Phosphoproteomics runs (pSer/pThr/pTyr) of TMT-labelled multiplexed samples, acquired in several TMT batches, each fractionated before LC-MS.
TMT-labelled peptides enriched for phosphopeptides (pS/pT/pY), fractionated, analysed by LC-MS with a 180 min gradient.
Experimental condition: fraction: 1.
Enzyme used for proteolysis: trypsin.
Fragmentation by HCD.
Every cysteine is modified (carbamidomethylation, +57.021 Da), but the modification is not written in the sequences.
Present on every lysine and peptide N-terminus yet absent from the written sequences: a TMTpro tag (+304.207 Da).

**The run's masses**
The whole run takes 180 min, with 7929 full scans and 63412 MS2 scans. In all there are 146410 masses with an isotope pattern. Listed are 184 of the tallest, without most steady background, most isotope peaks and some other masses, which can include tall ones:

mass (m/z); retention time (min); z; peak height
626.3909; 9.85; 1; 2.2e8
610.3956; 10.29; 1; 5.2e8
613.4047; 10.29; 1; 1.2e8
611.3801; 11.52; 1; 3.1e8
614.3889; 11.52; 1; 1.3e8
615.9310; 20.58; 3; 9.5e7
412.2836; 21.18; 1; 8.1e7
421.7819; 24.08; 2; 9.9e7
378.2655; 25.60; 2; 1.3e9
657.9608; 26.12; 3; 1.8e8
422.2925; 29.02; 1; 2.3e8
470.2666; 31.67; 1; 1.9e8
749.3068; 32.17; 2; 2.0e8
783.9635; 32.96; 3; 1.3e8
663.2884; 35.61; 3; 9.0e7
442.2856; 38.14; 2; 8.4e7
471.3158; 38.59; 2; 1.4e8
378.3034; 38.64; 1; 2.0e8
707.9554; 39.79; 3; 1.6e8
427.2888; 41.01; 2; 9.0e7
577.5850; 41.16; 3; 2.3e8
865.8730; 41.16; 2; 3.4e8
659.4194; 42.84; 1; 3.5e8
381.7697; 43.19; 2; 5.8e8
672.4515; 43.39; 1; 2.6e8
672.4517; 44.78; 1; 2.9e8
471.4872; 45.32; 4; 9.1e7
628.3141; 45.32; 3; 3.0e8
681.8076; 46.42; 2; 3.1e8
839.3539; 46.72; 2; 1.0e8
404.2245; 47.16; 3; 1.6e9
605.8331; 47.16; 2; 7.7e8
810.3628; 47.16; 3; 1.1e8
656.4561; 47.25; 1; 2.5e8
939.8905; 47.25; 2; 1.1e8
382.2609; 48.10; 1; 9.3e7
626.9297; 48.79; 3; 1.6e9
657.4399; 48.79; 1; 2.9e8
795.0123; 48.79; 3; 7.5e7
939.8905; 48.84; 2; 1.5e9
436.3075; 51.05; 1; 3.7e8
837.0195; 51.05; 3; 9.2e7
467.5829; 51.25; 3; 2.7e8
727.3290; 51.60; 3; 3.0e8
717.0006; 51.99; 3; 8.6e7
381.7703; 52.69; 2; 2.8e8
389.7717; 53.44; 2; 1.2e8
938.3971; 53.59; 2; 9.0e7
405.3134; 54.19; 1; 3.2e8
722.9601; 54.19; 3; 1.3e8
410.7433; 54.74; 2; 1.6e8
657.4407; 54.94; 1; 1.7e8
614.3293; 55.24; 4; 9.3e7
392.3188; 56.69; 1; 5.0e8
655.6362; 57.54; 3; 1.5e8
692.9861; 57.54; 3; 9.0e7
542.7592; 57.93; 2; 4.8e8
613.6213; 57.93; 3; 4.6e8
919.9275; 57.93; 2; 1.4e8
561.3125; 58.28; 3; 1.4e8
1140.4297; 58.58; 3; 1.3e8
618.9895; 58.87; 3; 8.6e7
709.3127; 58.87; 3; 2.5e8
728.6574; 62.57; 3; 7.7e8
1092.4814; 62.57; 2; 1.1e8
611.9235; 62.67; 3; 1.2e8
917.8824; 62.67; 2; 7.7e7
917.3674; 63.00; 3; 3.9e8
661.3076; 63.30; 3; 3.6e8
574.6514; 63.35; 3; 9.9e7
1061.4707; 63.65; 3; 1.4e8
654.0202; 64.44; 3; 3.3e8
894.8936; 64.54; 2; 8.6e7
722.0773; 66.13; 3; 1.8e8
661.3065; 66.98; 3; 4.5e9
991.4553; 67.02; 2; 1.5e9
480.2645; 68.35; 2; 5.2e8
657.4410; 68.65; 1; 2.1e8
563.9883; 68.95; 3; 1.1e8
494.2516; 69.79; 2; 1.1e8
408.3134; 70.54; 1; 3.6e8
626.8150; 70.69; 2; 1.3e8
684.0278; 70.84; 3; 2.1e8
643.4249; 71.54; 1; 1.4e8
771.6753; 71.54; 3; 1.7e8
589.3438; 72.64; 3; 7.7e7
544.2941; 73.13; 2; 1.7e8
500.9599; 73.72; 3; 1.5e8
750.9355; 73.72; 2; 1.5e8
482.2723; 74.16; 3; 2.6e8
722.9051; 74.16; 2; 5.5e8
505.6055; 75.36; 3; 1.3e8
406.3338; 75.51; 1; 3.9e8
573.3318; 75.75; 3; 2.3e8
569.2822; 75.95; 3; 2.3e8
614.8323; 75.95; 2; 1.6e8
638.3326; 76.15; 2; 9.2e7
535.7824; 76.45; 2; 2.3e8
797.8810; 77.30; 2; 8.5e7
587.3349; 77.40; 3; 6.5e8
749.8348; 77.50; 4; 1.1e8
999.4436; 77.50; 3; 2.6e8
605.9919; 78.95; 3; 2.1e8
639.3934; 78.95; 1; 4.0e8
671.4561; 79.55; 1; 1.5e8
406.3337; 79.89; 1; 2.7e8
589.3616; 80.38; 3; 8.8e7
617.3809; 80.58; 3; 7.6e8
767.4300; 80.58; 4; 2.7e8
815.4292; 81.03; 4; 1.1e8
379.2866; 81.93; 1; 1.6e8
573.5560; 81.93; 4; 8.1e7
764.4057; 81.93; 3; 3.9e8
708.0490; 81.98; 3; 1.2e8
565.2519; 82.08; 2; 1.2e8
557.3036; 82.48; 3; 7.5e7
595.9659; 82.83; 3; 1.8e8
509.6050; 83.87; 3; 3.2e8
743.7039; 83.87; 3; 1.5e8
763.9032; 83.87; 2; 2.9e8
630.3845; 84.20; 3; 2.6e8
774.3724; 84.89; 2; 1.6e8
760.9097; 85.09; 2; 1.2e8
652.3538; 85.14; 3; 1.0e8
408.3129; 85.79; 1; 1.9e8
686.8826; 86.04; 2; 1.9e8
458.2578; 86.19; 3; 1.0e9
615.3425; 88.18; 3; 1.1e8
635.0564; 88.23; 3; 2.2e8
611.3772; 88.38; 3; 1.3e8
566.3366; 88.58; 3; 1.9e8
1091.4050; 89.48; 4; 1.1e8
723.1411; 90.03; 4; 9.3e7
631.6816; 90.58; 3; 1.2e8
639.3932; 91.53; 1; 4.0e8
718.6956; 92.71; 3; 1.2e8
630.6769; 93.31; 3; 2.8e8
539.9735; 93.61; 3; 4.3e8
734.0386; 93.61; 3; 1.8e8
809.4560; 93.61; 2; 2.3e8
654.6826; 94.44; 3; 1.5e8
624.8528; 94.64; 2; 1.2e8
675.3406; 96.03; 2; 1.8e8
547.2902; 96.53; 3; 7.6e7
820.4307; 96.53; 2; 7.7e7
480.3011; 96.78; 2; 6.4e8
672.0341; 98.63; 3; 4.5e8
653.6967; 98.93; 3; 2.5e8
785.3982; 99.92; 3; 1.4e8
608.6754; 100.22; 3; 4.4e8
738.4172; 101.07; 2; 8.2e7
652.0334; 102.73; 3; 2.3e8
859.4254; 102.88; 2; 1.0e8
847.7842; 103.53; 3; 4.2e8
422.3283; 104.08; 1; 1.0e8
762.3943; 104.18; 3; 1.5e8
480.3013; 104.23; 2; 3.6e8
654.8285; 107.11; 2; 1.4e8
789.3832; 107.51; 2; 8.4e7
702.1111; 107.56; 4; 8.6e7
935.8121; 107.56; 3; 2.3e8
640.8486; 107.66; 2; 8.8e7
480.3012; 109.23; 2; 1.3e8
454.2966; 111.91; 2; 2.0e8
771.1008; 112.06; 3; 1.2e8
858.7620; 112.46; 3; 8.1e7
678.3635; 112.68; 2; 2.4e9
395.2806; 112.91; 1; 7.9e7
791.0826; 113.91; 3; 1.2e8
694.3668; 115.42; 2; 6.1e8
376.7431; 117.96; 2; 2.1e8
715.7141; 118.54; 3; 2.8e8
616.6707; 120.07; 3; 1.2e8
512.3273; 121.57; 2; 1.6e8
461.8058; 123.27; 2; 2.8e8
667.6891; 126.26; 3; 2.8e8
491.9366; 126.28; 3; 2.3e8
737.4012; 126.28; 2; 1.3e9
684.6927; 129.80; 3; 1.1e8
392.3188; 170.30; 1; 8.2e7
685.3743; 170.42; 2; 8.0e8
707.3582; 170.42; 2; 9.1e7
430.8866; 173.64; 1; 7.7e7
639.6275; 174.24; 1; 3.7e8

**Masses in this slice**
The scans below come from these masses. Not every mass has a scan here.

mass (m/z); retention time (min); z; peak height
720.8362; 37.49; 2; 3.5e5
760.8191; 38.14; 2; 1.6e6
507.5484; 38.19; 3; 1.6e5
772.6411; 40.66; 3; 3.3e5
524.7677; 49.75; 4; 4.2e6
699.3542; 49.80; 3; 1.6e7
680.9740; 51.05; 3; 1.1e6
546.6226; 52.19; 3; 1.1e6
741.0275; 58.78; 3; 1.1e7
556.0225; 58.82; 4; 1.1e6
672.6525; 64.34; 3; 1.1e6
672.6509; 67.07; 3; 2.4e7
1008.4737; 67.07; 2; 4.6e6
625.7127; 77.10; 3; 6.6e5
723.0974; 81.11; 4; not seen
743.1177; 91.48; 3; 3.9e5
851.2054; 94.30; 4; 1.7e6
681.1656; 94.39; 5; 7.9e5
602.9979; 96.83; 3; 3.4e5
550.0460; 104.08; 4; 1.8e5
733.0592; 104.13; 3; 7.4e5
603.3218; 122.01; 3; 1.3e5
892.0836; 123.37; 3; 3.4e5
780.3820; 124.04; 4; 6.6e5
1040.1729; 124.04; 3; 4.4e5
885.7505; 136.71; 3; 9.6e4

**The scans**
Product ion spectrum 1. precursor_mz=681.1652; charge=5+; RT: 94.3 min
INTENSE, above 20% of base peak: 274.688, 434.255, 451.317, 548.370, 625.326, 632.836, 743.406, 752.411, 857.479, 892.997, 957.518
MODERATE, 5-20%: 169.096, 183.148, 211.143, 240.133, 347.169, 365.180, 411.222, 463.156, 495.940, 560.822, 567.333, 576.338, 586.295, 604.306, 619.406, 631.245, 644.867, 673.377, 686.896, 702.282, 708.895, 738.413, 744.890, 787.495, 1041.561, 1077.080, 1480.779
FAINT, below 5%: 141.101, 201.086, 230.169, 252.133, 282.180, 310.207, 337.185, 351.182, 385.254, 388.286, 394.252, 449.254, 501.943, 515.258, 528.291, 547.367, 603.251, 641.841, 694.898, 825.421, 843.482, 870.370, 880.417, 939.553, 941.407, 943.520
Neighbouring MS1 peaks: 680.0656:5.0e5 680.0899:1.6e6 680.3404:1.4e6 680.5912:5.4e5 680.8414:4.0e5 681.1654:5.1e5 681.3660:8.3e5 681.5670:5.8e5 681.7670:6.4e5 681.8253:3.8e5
What each peak is: 451.32 y1+ +K, 548.37 y2+ +P, 274.69 y2++, 619.41 y3+ +A, 310.21 y3++, 787.50 y5+ +PA, 394.25 y5++, 625.33 y9++, 744.89 y12++ +PAA, 434.26 b1+ +E, 560.82 b8++, 644.87 b10++ +PA, 673.38 b11++ +G, 708.90 b12++ +A, 752.41 b13++ +S, 857.48 b15++ +PL, 893.00 b16++ +A, 957.52 b17++ +E, 1041.56 b19++ +PA, 1077.08 b20++ +A, 576.34 y9-H3PO4++, 743.41 b13-H2O++, 141.10 internal PA-CO, 169.10 internal PA, 183.15 internal PL-CO, 201.09 internal AE, 211.14 internal PL, 240.13 internal APA, 282.18 internal PLA, 337.19 internal PAPA, 411.22 internal PLAE, 463.16 internal PPST[+79.9663], 631.25 internal PPST[+79.9663]PA
Hits:
1. EPPARPPAPAGASPLAEPAAPPST[+79.9663]PAAPK | 75%
2. EPPARPPAPAGASPLAEPAAPPS[+79.9663]TPAAPK | 25%
The site of the modification is ambiguous.

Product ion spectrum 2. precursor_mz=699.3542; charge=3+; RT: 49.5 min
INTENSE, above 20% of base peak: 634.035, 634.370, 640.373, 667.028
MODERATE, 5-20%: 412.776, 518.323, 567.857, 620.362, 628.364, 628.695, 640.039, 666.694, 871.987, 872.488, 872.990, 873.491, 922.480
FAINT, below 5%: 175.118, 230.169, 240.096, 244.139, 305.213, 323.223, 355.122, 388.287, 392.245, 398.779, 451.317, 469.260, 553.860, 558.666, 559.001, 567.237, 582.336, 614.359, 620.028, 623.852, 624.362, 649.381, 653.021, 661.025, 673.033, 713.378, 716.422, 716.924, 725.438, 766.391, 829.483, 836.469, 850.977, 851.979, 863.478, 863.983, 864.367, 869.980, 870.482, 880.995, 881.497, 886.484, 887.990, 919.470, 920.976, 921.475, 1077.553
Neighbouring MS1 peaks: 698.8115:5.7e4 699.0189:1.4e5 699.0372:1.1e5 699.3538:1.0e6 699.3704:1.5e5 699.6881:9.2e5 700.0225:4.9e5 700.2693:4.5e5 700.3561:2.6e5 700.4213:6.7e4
What each peak is: 175.12 y1+ +R, 392.25 b1+ +S, 412.78 b2++ +K, 518.32 b4++ +PN, 567.86 b5++ +V, 716.42 b8++ +PAE, 244.14 y2-H3PO4+, 567.24 y4-H3PO4+, 864.37 y7-H3PO4+, 666.69 prec-H3PO4+++, 305.21 cleaved tag, 716.92 b8++ 13C
Hits:
1. SKPNVPAES[+79.9663]RS[+79.9663]R | 85%

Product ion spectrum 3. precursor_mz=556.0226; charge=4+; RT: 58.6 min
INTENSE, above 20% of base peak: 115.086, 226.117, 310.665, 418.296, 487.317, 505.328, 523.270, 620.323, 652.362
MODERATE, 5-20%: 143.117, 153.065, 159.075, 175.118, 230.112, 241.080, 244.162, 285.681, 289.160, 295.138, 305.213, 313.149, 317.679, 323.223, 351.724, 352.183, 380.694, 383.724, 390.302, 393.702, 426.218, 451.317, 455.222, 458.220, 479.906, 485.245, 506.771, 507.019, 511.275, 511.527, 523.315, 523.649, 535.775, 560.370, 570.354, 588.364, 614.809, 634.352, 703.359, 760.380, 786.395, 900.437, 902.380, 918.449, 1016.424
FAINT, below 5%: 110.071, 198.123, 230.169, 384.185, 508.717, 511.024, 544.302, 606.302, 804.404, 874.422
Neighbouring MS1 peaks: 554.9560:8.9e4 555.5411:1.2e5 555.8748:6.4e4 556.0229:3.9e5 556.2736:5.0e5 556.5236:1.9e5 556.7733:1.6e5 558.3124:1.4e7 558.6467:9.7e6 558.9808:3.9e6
What each peak is: 175.12 y1+ +R, 289.16 y2+ +N, 426.22 y3+ +H, 523.27 y4+ +P, 620.32 y5+ +P, 310.67 y5++, 902.38 y7+ +TT[+79.9663], 1016.42 y8+ +N, 508.72 y8++, 418.30 b1+ +L, 505.33 b2+ +S, 652.36 b3+ +M[+15.9949], 703.36 y6-H3PO4+, 352.18 y6-H3PO4++, 804.40 y7-H3PO4+, 918.45 y8-H3PO4+, 487.32 b2-H2O+, 588.36 b3-CH4SO+, 634.35 b3-H2O+, 390.30 a1+, 159.08 internal SA, 198.12 internal PQ-CO, 226.12 internal PQ, 230.11 internal SAA, 295.14 internal PQS-H2O, 313.15 internal PQS, 384.19 internal PQSA, 455.22 internal PQSAA, 110.07 immonium H, 305.21 cleaved tag
Hits:
1. LSM[+15.9949]PQSAAVNTT[+79.9663]PPHNR | 99%

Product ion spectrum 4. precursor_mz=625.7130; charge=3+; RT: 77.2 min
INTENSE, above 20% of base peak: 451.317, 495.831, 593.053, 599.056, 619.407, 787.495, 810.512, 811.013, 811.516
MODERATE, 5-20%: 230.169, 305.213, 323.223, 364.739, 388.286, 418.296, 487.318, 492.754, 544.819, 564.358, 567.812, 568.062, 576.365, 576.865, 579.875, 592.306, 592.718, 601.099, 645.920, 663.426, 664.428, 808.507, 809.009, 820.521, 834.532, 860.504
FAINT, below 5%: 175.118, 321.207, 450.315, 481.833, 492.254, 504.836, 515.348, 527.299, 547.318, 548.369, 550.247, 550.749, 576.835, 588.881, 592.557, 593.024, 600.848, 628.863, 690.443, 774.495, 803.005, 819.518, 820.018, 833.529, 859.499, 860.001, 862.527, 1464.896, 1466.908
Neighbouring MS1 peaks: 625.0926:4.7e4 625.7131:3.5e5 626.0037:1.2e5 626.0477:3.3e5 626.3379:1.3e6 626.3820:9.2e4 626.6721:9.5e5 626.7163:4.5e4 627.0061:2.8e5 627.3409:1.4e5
What each peak is: 451.32 y1+ +K, 619.41 y3+ +PA, 690.44 y4+ +A, 787.50 y5+ +P, 645.92 y7++ +AK, 418.30 b1+ +L, 544.82 b4++ +S[+79.9663]AK, 628.86 b6++ +PA, 487.32 b2-H3PO4+, 495.83 b4-H3PO4++, 579.88 b6-H3PO4++, 593.05 prec-H3PO4+++, 305.21 cleaved tag
Hits:
1. LS[+79.9663]AKPAPAK | 99%

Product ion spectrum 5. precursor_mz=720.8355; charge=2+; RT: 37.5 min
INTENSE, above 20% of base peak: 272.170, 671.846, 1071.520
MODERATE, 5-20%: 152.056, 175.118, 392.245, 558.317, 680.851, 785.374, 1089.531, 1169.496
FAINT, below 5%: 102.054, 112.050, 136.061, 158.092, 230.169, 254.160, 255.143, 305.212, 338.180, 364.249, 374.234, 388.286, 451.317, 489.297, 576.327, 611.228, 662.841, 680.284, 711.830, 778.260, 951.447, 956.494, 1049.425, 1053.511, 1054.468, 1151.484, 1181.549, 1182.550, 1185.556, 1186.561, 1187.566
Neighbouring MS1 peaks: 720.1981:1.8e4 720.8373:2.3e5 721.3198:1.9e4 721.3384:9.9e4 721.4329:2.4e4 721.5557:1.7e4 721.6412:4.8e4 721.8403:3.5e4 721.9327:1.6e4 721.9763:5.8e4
What each peak is: 175.12 y1+ +R, 272.17 y2+ +P, 785.37 y7+, 1049.43 y9+ +PS[+79.9663], 392.25 b1+ +S, 489.30 b2+ +P, 1054.47 b7+, 1169.50 b8+ +D, 158.09 y1-NH3+, 254.16 y2-H2O+, 255.14 y2-NH3+, 951.45 y9-H3PO4+, 558.32 b3-H3PO4+, 956.49 b7-H3PO4+, 1071.52 b8-H3PO4+, 1151.48 b8-H2O+, 364.25 a1+, 671.85 prec-H3PO4++, 711.83 prec-H2O++, 102.05 immonium E, 305.21 cleaved tag
Hits:
1. SPS[+79.9663]PTAEDPR | 95%

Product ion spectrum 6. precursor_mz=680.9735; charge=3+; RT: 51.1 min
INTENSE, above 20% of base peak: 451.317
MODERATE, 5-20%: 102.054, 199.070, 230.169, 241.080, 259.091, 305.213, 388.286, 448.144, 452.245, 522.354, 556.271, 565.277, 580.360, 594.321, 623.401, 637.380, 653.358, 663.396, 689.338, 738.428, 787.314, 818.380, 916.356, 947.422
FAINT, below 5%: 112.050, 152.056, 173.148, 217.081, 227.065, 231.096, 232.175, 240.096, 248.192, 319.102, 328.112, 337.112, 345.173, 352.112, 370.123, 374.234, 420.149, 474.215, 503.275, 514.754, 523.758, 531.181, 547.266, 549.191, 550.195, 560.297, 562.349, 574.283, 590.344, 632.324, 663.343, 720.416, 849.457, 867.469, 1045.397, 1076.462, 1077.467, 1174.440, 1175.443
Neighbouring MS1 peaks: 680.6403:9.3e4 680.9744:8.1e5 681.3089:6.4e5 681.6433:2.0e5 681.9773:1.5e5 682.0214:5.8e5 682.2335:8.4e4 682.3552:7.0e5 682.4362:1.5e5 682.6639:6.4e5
What each peak is: 451.32 y1+ +K, 522.35 y2+ +A, 623.40 y3+ +T, 738.43 y4+ +D, 867.47 y5+ +E, 787.31 b4+, 916.36 b5+ +E, 1045.40 b6+ +E, 1174.44 b7+ +E, 720.42 y4-H2O+, 849.46 y5-H2O+, 503.28 b2-H3PO4+, 560.30 b3-H3PO4+, 689.34 b4-H3PO4+, 818.38 b5-H3PO4+, 947.42 b6-H3PO4+, 1076.46 b7-H3PO4+, 199.07 internal DT-H2O, 217.08 internal DT, 231.10 internal EE-CO, 241.08 internal EE-H2O, 259.09 internal EE, 102.05 immonium E, 305.21 cleaved tag, 1077.47 b7-H3PO4+ 13C, 1175.44 b7+ 13C
Hits:
1. S[+79.9663]EGEEEEEDTAK | 99%

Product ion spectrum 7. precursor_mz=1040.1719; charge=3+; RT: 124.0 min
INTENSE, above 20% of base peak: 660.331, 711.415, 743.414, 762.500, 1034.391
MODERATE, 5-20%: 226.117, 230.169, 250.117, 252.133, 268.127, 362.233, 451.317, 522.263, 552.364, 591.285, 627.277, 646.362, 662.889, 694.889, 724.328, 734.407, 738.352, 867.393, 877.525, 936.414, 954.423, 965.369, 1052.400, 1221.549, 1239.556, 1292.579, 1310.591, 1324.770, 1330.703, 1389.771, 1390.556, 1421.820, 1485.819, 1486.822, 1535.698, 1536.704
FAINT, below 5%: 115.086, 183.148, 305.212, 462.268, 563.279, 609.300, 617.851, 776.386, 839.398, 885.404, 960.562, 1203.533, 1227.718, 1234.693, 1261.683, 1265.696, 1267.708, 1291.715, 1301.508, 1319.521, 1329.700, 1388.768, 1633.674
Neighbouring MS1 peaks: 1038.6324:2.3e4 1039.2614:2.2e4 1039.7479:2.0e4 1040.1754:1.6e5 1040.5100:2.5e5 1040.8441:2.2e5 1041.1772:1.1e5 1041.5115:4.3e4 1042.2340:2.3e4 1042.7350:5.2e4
What each peak is: 451.32 y1+ +K, 552.36 y2+ +T, 762.50 y4+ +PL, 877.53 y5+ +D, 1234.69 y8+ +PLM[+15.9949], 617.85 y8++, 1291.72 y9+ +G, 646.36 y9++, 1388.77 y10+ +P, 694.89 y10++, 1485.82 y11+ +P, 743.41 y11++, 362.23 b1+ +G, 522.26 b2+ +C, 965.37 b5+ +S[+79.9663]FE, 1052.40 b6+ +S, 1633.67 b12+, 960.56 y6-CH4SO+, 1227.72 y9-CH4SO+, 1324.77 y10-CH4SO+, 662.89 y10-CH4SO++, 1421.82 y11-CH4SO+, 711.42 y11-CH4SO++, 734.41 y11-H2O++, 591.29 b3-H3PO4+, 738.35 b4-H3PO4+, 867.39 b5-H3PO4+, 954.42 b6-H3PO4+, 1034.39 b6-H2O+, 1239.56 b9-H3PO4+, 1319.52 b9-H2O+, 1310.59 b10-H3PO4+, 1390.56 b10-H2O+, 1535.70 b12-H3PO4+, 226.12 internal PQ, 252.13 internal PPG, 462.27 internal PPGPL, 609.30 internal PPGPLM[+15.9949], 627.28 internal PGPLM[+15.9949]D, 305.21 cleaved tag, 1389.77 y10+ 13C, 1486.82 y11+ 13C, 1536.70 b12-H3PO4+ 13C
Hits:
1. GCS[+79.9663]FESPSTAPQPPGPLM[+15.9949]DPLTK | 90%

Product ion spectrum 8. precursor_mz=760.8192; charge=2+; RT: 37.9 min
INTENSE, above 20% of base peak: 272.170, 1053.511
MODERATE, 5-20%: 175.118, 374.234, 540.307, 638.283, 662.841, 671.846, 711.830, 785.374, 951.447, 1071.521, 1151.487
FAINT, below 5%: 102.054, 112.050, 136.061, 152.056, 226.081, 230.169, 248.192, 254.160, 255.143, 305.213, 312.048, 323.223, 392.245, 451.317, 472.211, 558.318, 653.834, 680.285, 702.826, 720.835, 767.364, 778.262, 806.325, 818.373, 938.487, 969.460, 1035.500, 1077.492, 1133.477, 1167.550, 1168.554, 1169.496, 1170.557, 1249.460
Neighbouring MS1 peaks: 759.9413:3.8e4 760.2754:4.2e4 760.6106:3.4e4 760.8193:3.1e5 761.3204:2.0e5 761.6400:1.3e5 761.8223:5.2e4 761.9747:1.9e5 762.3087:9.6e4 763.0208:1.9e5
Against scan 5, this peptide measures about 79.97 Da heavier. Shared peaks include that scan's y1+, y2+ and y7+. Moved by the same mass: scan 5's b1+ to 472.21, b8+ to 1249.46.
What each peak is: 175.12 y1+ +R, 272.17 y2+ +P, 785.37 y7+, 472.21 b1+ +S[+79.9663], 1249.46 b8+, 254.16 y2-H2O+, 255.14 y2-NH3+, 767.36 y7-H2O+, 951.45 y9-H3PO4+, 638.28 b3-H3PO4+, 1151.49 b8-H3PO4+, 711.83 prec-H3PO4++, 102.05 immonium E, 305.21 cleaved tag
Hits:
1. S[+79.9663]PS[+79.9663]PTAEDPR | 80%

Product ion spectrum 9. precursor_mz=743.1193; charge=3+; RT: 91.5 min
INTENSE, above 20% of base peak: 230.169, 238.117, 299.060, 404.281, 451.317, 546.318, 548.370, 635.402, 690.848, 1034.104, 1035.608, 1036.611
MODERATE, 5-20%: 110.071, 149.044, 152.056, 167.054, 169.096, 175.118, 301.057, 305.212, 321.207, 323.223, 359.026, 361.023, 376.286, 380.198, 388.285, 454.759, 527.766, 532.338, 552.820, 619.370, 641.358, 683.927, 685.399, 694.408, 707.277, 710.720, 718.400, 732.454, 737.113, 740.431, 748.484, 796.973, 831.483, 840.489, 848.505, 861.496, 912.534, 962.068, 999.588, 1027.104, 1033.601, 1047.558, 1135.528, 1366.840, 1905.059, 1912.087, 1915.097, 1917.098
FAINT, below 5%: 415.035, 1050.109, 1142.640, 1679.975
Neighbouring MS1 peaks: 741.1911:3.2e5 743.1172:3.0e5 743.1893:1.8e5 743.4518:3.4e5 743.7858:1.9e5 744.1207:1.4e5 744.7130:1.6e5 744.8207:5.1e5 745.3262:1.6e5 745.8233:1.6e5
What each peak is: 451.32 y1+ +K, 548.37 y2+ +P, 635.40 y3+ +S, 748.48 y4+ +L, 1366.84 y7+ +GEK, 683.93 y7++, 848.51 y10++ +SLE, 912.53 y11++ +Q, 404.28 b1+ +V, 532.34 b2+ +Q, 619.37 b3+ +S, 732.45 b4+ +L, 861.50 b5+ +E, 1047.56 b7+ +GE, 740.43 b8++ +K, 796.97 b9++ +L, 1679.98 b10+ +S, 840.49 b10++, 831.48 b10-H2O++, 376.29 a1+, 737.11 prec-H2O+++, 305.21 cleaved tag
Hits:
1. VQSLEGEKLSPK | 99%

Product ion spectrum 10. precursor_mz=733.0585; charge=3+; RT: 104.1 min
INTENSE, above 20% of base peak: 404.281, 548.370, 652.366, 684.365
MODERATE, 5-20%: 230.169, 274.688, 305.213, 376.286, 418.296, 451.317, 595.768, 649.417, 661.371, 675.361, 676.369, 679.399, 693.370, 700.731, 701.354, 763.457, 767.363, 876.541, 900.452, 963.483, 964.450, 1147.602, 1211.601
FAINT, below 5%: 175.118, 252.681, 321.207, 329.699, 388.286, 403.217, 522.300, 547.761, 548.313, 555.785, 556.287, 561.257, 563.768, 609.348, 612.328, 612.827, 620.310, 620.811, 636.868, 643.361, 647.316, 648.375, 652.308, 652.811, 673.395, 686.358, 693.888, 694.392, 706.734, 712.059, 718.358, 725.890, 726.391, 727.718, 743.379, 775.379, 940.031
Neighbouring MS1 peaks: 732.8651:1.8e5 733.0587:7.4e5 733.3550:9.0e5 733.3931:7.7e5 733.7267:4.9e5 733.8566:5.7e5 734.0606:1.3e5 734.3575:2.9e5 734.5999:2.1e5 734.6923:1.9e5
What each peak is: 451.32 y1+ +K, 548.37 y2+ +P, 274.69 y2++, 649.42 y3+ +T, 763.46 y4+ +N, 876.54 y5+ +L, 561.26 b6++, 329.70 b3-H3PO4++, 403.22 b4-H3PO4++, 555.79 b7-H3PO4++, 595.77 b7-H2O++, 612.33 b8-H3PO4++, 652.31 b8-H2O++, 725.89 b10-H3PO4++, 305.21 cleaved tag, 556.29 b7-H3PO4++ 13C, 612.83 b8-H3PO4++ 13C, 652.81 b8-H2O++ 13C
Hits:
1. RQS[+79.9663]M[+15.9949]AFSILNTPK | 95%

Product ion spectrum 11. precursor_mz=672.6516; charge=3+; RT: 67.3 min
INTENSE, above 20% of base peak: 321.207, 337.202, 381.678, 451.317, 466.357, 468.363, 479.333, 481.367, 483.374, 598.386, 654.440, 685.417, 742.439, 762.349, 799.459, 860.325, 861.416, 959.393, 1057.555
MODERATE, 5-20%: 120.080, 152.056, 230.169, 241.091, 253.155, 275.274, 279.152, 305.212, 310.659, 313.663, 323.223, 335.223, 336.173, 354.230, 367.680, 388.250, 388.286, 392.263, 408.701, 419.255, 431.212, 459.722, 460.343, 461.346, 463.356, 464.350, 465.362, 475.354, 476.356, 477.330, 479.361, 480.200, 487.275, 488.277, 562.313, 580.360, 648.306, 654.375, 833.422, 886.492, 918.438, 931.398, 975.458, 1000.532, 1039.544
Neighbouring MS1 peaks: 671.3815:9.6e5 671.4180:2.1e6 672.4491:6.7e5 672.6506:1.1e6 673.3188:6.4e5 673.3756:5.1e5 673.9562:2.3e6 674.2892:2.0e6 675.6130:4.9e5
What each peak is: 451.32 y1+ +K, 598.39 y2+ +F, 685.42 y3+ +S, 742.44 y4+ +G, 799.46 y5+ +G, 886.49 y6+ +S, 1000.53 y8+ +GG, 1057.56 y9+ +G, 419.26 b1+ +N, 860.33 b4+ +S[+79.9663]CN, 959.39 b5+ +V, 1039.54 y9-H2O+, 488.28 b2-H3PO4+, 648.31 b3-H3PO4+, 762.35 b4-H3PO4+, 861.42 b5-H3PO4+, 918.44 b6-H3PO4+, 975.46 b7-H3PO4+, 931.40 a5+, 120.08 immonium F, 305.21 cleaved tag
Hits:
1. NS[+79.9663]CNVGGGSGGSFK | 99%

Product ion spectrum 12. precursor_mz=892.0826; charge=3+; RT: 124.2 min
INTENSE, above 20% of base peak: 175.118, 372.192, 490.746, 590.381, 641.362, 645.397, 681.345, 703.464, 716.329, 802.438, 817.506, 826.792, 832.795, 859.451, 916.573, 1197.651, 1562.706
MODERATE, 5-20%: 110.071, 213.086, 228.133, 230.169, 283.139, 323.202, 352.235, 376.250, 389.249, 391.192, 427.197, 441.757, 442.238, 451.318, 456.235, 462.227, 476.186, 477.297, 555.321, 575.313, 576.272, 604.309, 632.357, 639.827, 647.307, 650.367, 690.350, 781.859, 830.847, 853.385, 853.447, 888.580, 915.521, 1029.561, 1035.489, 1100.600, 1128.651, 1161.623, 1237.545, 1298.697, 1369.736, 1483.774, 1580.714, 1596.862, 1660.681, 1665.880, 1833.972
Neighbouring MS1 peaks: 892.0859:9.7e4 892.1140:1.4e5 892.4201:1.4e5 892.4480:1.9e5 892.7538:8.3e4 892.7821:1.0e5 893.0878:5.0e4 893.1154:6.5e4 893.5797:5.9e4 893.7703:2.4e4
What each peak is: 175.12 y1+ +R, 391.19 y3+ +SE, 462.23 y4+ +A, 576.27 y5+ +N, 647.31 y6+ +A, 476.19 y8++ +HS[+79.9663], 376.25 b1+ +A, 477.30 b2+ +T, 590.38 b3+ +L, 703.46 b4+ +L, 817.51 b5+ +N, 916.57 b6+ +V, 1128.65 b8+ +PD, 716.33 y7-H3PO4+, 853.39 y8-H3PO4+, 427.20 y8-H3PO4++, 1660.68 y15-H3PO4+, 830.85 y15-H3PO4++, 888.58 a6+, 110.07 immonium H
Hits:
1. ATLLNVPDLSDS[+79.9663]IHS[+79.9663]ANASER | 75%
2. ATLLNVPDLS[+79.9663]DSIHS[+79.9663]ANASER | 20%
The site of the modification is ambiguous.

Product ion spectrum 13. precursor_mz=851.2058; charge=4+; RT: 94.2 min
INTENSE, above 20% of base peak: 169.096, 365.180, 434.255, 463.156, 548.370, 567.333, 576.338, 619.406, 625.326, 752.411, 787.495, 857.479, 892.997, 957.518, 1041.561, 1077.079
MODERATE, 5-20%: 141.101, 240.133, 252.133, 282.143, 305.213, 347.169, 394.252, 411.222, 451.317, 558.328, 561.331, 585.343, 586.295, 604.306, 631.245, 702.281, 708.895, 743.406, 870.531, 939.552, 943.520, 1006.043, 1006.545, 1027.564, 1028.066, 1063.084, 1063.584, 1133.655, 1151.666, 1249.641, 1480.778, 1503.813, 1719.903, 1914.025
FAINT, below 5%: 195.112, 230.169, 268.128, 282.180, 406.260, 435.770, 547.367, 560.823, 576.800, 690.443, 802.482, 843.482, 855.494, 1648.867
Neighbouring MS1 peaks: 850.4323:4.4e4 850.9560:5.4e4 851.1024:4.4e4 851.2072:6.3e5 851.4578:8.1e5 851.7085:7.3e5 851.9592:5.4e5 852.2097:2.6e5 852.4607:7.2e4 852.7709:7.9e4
What each peak is: 451.32 y1+ +K, 548.37 y2+ +P, 619.41 y3+ +A, 690.44 y4+ +A, 787.50 y5+ +P, 394.25 y5++, 576.80 y8++ +PST[+79.9663], 1249.64 y9+ +P, 625.33 y9++, 434.26 b1+ +E, 855.49 b5+, 560.82 b8++ +PPA, 708.90 b12++, 1503.81 b13+ +S, 752.41 b13++, 857.48 b15++ +PL, 893.00 b16++ +A, 1914.03 b17+ +E, 957.52 b17++, 1006.04 b18++ +P, 1041.56 b19++ +A, 1077.08 b20++ +A, 870.53 y6-H3PO4+, 435.77 y6-H3PO4++, 1151.67 y9-H3PO4+, 576.34 y9-H3PO4++, 743.41 b13-H2O++, 406.26 a1+, 141.10 internal PA-CO, 169.10 internal PA, 195.11 internal PP, 240.13 internal APA, 282.14 internal PPS, 282.18 internal PLA, 411.22 internal PLAE, 463.16 internal PPST[+79.9663], 631.25 internal PPST[+79.9663]PA, 305.21 cleaved tag, 1006.55 b18++ 13C
Hits:
1. EPPARPPAPAGASPLAEPAAPPST[+79.9663]PAAPK | 98%

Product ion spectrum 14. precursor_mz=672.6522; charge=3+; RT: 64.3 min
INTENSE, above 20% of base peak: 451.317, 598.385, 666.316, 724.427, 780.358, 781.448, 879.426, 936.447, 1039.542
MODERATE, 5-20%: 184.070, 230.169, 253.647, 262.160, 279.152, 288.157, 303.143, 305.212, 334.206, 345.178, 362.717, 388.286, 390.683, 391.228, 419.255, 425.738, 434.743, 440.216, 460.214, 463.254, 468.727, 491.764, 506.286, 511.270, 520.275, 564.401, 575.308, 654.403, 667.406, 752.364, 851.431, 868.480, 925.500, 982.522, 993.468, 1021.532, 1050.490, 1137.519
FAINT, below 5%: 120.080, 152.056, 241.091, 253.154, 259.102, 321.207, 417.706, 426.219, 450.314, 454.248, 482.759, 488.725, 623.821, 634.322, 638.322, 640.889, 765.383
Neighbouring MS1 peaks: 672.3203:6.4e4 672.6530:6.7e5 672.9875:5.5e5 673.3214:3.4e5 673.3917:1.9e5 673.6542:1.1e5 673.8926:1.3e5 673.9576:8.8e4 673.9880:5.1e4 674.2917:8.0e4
Same precursor as scan 11, but 3 min earlier. A modification may sit on another residue here, which would move the fragments between the two sites. Recurring here: scan 11's b1+, y1+ and y2+.
What each peak is: 451.32 y1+ +K, 598.39 y2+ +F, 765.38 y3+ +S[+79.9663], 440.22 y5++ +GG, 419.26 b1+ +N, 506.29 b2+ +S, 666.32 b3+ +C, 780.36 b4+ +N, 879.43 b5+ +V, 936.45 b6+ +G, 993.47 b7+ +G, 1050.49 b8+ +G, 1137.52 b9+ +S, 667.41 y3-H3PO4+, 334.21 y3-H3PO4++, 724.43 y4-H3PO4+, 362.72 y4-H3PO4++, 781.45 y5-H3PO4+, 391.23 y5-H3PO4++, 868.48 y6-H3PO4+, 434.74 y6-H3PO4++, 925.50 y7-H3PO4+, 463.25 y7-H3PO4++, 982.52 y8-H3PO4+, 491.76 y8-H3PO4++, 1039.54 y9-H3PO4+, 520.28 y9-H3PO4++, 638.32 a3+, 752.36 a4+, 851.43 a5+, 259.10 internal GGGS, 120.08 immonium F, 305.21 cleaved tag
Hits:
1. NSCNVGGGSGGS[+79.9663]FK | 95%

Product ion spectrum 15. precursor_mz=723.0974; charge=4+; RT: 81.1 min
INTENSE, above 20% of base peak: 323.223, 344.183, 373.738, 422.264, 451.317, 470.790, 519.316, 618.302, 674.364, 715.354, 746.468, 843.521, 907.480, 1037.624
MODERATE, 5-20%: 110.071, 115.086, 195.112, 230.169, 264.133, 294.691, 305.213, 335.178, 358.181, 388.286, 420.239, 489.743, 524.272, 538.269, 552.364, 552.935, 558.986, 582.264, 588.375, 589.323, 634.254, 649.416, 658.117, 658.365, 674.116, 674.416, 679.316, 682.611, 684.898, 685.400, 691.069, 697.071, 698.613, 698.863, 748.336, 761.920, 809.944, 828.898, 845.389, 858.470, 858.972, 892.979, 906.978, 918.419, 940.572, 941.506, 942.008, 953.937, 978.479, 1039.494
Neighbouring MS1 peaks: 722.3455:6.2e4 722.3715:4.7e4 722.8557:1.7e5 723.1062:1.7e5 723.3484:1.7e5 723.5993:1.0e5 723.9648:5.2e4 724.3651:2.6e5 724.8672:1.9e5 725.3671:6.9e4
What each peak is: 451.32 y1+ +K, 552.36 y2+ +T, 649.42 y3+ +P, 746.47 y4+ +P, 373.74 y4++, 843.52 y5+ +P, 422.26 y5++, 940.57 y6+ +P, 470.79 y6++, 1037.62 y7+ +P, 519.32 y7++, 809.94 y12++, 858.47 y13++ +P, 420.24 b1+ +D, 892.98 y14-H3PO4++, 941.51 y15-H3PO4++, 618.30 b3-H3PO4+, 715.35 b4-H3PO4+, 195.11 internal PP, 582.26 internal PPSYH, 679.32 internal PPPSYH, 110.07 immonium H, 305.21 cleaved tag, 858.97 y13++ 13C, 942.01 y15-H3PO4++ 13C
Hits:
1. DES[+79.9663]PPPS[+79.9663]PPPSYHPPPPPTK | 98%

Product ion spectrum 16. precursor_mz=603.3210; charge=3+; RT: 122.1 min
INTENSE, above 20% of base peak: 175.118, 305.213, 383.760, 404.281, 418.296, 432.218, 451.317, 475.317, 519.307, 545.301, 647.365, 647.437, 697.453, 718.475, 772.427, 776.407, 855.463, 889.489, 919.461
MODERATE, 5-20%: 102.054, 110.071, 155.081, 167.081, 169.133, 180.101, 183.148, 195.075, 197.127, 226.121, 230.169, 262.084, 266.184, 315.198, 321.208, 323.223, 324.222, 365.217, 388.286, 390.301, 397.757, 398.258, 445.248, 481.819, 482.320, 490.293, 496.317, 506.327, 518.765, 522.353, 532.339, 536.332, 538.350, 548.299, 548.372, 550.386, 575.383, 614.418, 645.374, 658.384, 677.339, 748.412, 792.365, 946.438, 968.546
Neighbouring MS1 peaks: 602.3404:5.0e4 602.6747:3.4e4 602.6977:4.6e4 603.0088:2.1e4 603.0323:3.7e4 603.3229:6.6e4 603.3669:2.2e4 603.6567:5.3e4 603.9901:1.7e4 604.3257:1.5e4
What each peak is: 175.12 y1+ +R, 432.22 y3+ +QE, 545.30 y4+ +I, 658.38 y5+ +I, 772.43 y6+ +N, 919.46 y7+ +M[+15.9949], 404.28 b1+ +V, 519.31 b2+ +D, 647.37 b3+ +Q, 776.41 b4+ +E, 889.49 b5+ +I, 855.46 y7-CH4SO+, 968.55 y8-CH4SO+, 748.41 a4+, 102.05 immonium E, 305.21 cleaved tag
Hits:
1. VDQEIM[+15.9949]NIIQER | 99%

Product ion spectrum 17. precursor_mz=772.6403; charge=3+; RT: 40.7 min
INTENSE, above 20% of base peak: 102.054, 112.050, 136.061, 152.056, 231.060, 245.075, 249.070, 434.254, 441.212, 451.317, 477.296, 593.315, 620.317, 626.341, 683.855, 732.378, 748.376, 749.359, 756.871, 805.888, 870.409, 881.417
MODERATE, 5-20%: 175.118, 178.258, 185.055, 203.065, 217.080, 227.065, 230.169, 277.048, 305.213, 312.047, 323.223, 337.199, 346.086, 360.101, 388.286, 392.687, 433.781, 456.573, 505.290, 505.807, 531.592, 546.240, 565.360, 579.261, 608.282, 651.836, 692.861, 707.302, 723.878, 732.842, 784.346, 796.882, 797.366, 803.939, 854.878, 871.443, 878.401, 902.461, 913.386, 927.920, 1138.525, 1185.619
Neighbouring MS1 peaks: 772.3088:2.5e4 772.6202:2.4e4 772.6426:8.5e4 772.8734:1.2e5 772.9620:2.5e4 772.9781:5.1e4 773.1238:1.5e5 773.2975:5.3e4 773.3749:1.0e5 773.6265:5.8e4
What each peak is: 249.07 y2+ +DD, 433.78 b2++ +KE, 477.30 b3++ +S, 505.81 b4++ +G, 732.84 b8++, 797.37 b9++ +E, 854.88 b10++ +D, 231.06 y2-H2O+, 346.09 y3-H2O+, 626.34 b7-H3PO4++, 683.86 b8-H3PO4++, 748.38 b9-H3PO4++, 805.89 b10-H3PO4++, 870.41 b11-H3PO4++, 927.92 b12-H3PO4++, 360.10 internal DDE, 102.05 immonium E, 305.21 cleaved tag
Hits:
1. KESGGS[+79.9663]DDEDEDDDD | 99%

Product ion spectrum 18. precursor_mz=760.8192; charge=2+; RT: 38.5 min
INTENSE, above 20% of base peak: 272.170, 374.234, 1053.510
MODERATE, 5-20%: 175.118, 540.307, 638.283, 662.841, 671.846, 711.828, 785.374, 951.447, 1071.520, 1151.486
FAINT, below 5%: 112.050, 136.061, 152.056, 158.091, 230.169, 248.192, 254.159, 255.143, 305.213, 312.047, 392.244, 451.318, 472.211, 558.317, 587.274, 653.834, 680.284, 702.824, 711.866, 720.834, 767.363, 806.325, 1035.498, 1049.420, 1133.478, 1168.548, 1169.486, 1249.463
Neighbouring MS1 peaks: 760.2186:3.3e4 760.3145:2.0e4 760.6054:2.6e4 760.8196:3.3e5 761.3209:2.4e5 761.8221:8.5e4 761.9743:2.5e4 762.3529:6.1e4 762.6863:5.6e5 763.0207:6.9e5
Against scan 5, the neutral mass is about 79.97 Da heavier. The peaks in common include scan 5's y1+, y2+, y7+ and y9+. Moved by the same mass: that scan's b1+ to 472.21, b8+ to 1249.46.
What each peak is: 175.12 y1+ +R, 272.17 y2+ +P, 587.27 y5+ +AED, 785.37 y7+ +PT, 1049.42 y9+ +PS[+79.9663], 472.21 b1+ +S[+79.9663], 1249.46 b8+, 158.09 y1-NH3+, 254.16 y2-H2O+, 255.14 y2-NH3+, 767.36 y7-H2O+, 951.45 y9-H3PO4+, 638.28 b3-H3PO4+, 1151.49 b8-H3PO4+, 711.83 prec-H3PO4++, 305.21 cleaved tag
Hits:
1. S[+79.9663]PS[+79.9663]PTAEDPR | 98%

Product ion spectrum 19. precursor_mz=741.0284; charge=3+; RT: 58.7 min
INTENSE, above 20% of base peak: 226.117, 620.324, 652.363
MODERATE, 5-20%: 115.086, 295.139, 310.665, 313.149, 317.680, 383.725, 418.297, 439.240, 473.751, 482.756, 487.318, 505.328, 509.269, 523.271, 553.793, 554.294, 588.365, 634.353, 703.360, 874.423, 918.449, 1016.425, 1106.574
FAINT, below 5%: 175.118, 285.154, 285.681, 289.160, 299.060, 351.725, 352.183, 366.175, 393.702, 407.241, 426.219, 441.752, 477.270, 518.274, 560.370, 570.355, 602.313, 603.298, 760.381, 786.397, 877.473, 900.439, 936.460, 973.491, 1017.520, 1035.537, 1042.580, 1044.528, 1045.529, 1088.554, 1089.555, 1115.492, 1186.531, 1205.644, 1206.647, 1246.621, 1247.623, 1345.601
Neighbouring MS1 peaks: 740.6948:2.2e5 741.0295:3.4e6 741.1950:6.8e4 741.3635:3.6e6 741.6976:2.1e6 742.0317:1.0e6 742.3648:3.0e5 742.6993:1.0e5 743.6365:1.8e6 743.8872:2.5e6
Same neutral mass as scan 3, at another charge and at about the same time. Shared peaks include that scan's b3+, y1+, y2+, y3+, y4+, y5+, y5++ and y8+.
What each peak is: 175.12 y1+ +R, 289.16 y2+ +N, 426.22 y3+ +H, 523.27 y4+ +P, 620.32 y5+ +P, 310.67 y5++, 1016.43 y8+ +NTT[+79.9663], 1115.49 y9+ +V, 1186.53 y10+ +A, 418.30 b1+ +L, 505.33 b2+ +S, 652.36 b3+ +M[+15.9949], 877.47 b5+ +PQ, 1035.54 b7+ +SA, 1106.57 b8+ +A, 1205.64 b9+ +V, 603.30 y5-NH3+, 703.36 y6-H3PO4+, 352.18 y6-H3PO4++, 918.45 y8-H3PO4+, 1246.62 y12-H3PO4+, 487.32 b2-H2O+, 588.37 b3-CH4SO+, 634.35 b3-H2O+, 1042.58 b8-CH4SO+, 1089.56 b8-NH3+, 226.12 internal PQ, 285.15 internal AVN, 295.14 internal PQS-H2O, 313.15 internal PQS, 554.29 internal PQSAAV, 1206.65 b9+ 13C, 1247.62 y12-H3PO4+ 13C
Hits:
1. LSM[+15.9949]PQSAAVNTT[+79.9663]PPHNR | 99%

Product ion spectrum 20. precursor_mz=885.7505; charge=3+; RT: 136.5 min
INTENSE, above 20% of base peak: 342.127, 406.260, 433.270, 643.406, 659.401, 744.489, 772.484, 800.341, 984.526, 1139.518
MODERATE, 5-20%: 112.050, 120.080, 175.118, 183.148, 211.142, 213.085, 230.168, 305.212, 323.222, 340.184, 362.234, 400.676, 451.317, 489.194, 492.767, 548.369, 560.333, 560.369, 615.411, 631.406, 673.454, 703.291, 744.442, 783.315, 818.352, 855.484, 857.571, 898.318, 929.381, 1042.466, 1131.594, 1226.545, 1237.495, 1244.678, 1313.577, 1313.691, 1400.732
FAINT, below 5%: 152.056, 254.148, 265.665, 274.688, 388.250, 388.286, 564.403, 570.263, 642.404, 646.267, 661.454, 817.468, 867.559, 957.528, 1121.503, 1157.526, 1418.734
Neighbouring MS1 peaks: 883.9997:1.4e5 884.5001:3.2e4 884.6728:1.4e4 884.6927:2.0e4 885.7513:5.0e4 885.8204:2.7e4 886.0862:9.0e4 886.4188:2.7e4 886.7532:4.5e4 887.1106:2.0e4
What each peak is: 175.12 y1+ +R, 898.32 y8+, 1237.50 y11+ +PLE, 433.27 b1+ +Q, 643.41 b3+ +PL, 855.48 b5+ +PD, 984.53 b6+ +E, 1131.59 b7+ +F, 1244.68 b8+ +L, 1418.73 b10+ +SS, 646.27 y6-H3PO4+, 703.29 y7-H3PO4+, 800.34 y8-H3PO4+, 400.68 y8-H3PO4++, 929.38 y9-H3PO4+, 1042.47 y10-H3PO4+, 1139.52 y11-H3PO4+, 570.26 y11-H3PO4++, 1226.55 y12-H3PO4+, 1313.58 y13-H3PO4+, 1313.69 b9-H2O+, 1400.73 b10-H2O+, 615.41 a3+, 183.15 internal PL-CO, 211.14 internal PL, 213.09 internal PD, 340.18 internal PLE, 342.13 internal PDE, 489.19 internal PDEF, 120.08 immonium F, 305.21 cleaved tag
Hits:
1. QPLPDEFLSSPLEPGACNGS[+79.9663]R | 90%

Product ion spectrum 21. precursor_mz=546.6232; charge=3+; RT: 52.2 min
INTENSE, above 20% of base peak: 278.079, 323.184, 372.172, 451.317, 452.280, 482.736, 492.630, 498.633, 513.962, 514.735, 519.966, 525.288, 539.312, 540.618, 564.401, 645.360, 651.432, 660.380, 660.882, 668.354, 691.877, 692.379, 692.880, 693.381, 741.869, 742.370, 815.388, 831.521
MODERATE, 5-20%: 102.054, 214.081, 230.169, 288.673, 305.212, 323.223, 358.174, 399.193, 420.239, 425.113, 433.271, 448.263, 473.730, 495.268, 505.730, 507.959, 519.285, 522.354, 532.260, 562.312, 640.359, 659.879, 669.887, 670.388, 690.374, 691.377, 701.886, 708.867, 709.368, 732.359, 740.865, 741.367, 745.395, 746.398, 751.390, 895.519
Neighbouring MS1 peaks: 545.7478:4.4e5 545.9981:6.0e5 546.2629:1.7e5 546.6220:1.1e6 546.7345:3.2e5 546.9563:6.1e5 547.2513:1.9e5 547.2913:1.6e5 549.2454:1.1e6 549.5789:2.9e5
What each peak is: 451.32 y1+ +K, 564.40 y2+ +L, 651.43 y3+ +S, 895.52 y5+ +PM[+15.9949], 448.26 y5++, 420.24 b1+ +D, 288.67 b2++ +R, 372.17 b3++ +S[+79.9663], 831.52 y5-CH4SO+, 645.36 b3-H3PO4+, 323.18 b3-H3PO4++, 513.96 prec-H3PO4+++, 525.29 prec-CH4SO+++, 540.62 prec-H2O+++, 305.21 cleaved tag
Hits:
1. DRS[+79.9663]PM[+15.9949]SLK | 99%

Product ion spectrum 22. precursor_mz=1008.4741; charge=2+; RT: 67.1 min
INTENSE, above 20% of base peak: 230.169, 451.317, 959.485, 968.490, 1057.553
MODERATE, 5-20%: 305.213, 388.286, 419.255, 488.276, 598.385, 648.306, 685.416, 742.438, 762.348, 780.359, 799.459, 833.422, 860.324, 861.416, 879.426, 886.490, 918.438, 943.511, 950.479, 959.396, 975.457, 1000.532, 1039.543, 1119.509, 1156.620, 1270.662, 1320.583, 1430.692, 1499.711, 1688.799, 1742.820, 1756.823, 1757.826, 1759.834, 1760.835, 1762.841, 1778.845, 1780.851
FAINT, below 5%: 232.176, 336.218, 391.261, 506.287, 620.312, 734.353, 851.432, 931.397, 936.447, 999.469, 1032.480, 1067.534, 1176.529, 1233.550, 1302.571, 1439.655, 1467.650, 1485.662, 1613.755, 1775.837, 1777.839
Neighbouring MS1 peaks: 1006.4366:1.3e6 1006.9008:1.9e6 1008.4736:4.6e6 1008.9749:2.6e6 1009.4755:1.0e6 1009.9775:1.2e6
The same neutral mass as scan 11, at another charge and at about the same time. Recurring here: that scan's y1+, y2+, y3+, y4+, y5+, y6+, y8+ and y9+.
What each peak is: 451.32 y1+ +K, 598.39 y2+ +F, 685.42 y3+ +S, 742.44 y4+ +G, 799.46 y5+ +G, 886.49 y6+ +S, 943.51 y7+ +G, 1000.53 y8+ +G, 1057.55 y9+ +G, 1156.62 y10+ +V, 1270.66 y11+ +N, 1430.69 y12+ +C, 419.26 b1+ +N, 860.32 b4+ +S[+79.9663]CN, 959.40 b5+ +V, 1039.54 y9-H2O+, 1499.71 y13-H3PO4+, 488.28 b2-H3PO4+, 648.31 b3-H3PO4+, 762.35 b4-H3PO4+, 861.42 b5-H3PO4+, 918.44 b6-H3PO4+, 975.46 b7-H3PO4+, 1032.48 b8-H3PO4+, 1119.51 b9-H3PO4+, 1176.53 b10-H3PO4+, 1233.55 b11-H3PO4+, 1320.58 b12-H3PO4+, 1467.65 b13-H3PO4+, 391.26 a1+, 931.40 a5+, 959.49 prec-H3PO4++, 999.47 prec-H2O++, 305.21 cleaved tag
Hits:
1. NS[+79.9663]CNVGGGSGGSFK | 99%

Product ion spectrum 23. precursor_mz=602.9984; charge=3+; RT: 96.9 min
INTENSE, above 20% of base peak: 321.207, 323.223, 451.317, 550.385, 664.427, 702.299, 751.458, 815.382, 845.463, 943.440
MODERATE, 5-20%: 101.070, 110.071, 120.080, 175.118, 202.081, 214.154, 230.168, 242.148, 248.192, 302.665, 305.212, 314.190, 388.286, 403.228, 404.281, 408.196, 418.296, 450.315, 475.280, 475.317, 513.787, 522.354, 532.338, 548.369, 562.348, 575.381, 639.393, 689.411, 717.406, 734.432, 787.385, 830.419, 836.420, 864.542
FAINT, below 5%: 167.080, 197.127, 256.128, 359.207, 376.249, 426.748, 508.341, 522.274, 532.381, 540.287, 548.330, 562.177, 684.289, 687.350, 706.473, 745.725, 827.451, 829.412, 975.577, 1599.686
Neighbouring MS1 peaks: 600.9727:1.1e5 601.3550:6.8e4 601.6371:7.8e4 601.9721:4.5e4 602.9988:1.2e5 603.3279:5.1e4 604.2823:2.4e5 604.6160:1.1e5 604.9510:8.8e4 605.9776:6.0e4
What each peak is: 451.32 y1+ +K, 550.39 y2+ +V, 664.43 y3+ +N, 751.46 y4+ +S, 864.54 y5+ +I, 702.30 b3+ +S[+79.9663]TE, 815.38 b4+ +L, 943.44 b5+ +Q, 734.43 y4-NH3+, 975.58 y6-NH3+, 475.28 b2-H3PO4+, 684.29 b3-H2O+, 717.41 b4-H3PO4+, 845.46 b5-H3PO4+, 787.39 a4+, 202.08 internal SN, 214.15 internal LQ-CO, 242.15 internal LQ, 101.07 immonium Q, 305.21 cleaved tag
Hits:
1. S[+79.9663]TELQISNVK | 80%
2. ST[+79.9663]ELQISNVK | 15%
The site of the modification is ambiguous.

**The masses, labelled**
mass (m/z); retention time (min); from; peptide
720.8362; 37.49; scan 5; SPS[+79.9663]PTAEDPR
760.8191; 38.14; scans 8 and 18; S[+79.9663]PS[+79.9663]PTAEDPR
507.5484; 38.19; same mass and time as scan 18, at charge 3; S[+79.9663]PS[+79.9663]PTAEDPR
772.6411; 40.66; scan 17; KESGGS[+79.9663]DDEDEDDDD
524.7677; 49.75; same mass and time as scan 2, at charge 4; SKPNVPAES[+79.9663]RS[+79.9663]R
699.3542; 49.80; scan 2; SKPNVPAES[+79.9663]RS[+79.9663]R
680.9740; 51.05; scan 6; S[+79.9663]EGEEEEEDTAK
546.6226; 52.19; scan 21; DRS[+79.9663]PM[+15.9949]SLK
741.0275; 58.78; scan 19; LSM[+15.9949]PQSAAVNTT[+79.9663]PPHNR
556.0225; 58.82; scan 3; LSM[+15.9949]PQSAAVNTT[+79.9663]PPHNR
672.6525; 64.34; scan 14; NSCNVGGGSGGS[+79.9663]FK
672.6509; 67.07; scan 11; NS[+79.9663]CNVGGGSGGSFK
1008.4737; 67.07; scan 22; NS[+79.9663]CNVGGGSGGSFK
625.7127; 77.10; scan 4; LS[+79.9663]AKPAPAK
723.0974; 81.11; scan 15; DES[+79.9663]PPPS[+79.9663]PPPSYHPPPPPTK
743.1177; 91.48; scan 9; VQSLEGEKLSPK
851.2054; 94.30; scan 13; EPPARPPAPAGASPLAEPAAPPST[+79.9663]PAAPK
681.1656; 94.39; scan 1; EPPARPPAPAGASPLAEPAAPPST[+79.9663]PAAPK (site uncertain)
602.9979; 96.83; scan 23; S[+79.9663]TELQISNVK (site uncertain)
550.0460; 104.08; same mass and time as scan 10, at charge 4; RQS[+79.9663]M[+15.9949]AFSILNTPK
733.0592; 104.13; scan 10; RQS[+79.9663]M[+15.9949]AFSILNTPK
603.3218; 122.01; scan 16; VDQEIM[+15.9949]NIIQER
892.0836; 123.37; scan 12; ATLLNVPDLSDS[+79.9663]IHS[+79.9663]ANASER (site uncertain)
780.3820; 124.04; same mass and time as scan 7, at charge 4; GCS[+79.9663]FESPSTAPQPPGPLM[+15.9949]DPLTK
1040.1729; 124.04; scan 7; GCS[+79.9663]FESPSTAPQPPGPLM[+15.9949]DPLTK
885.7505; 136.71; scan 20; QPLPDEFLSSPLEPGACNGS[+79.9663]R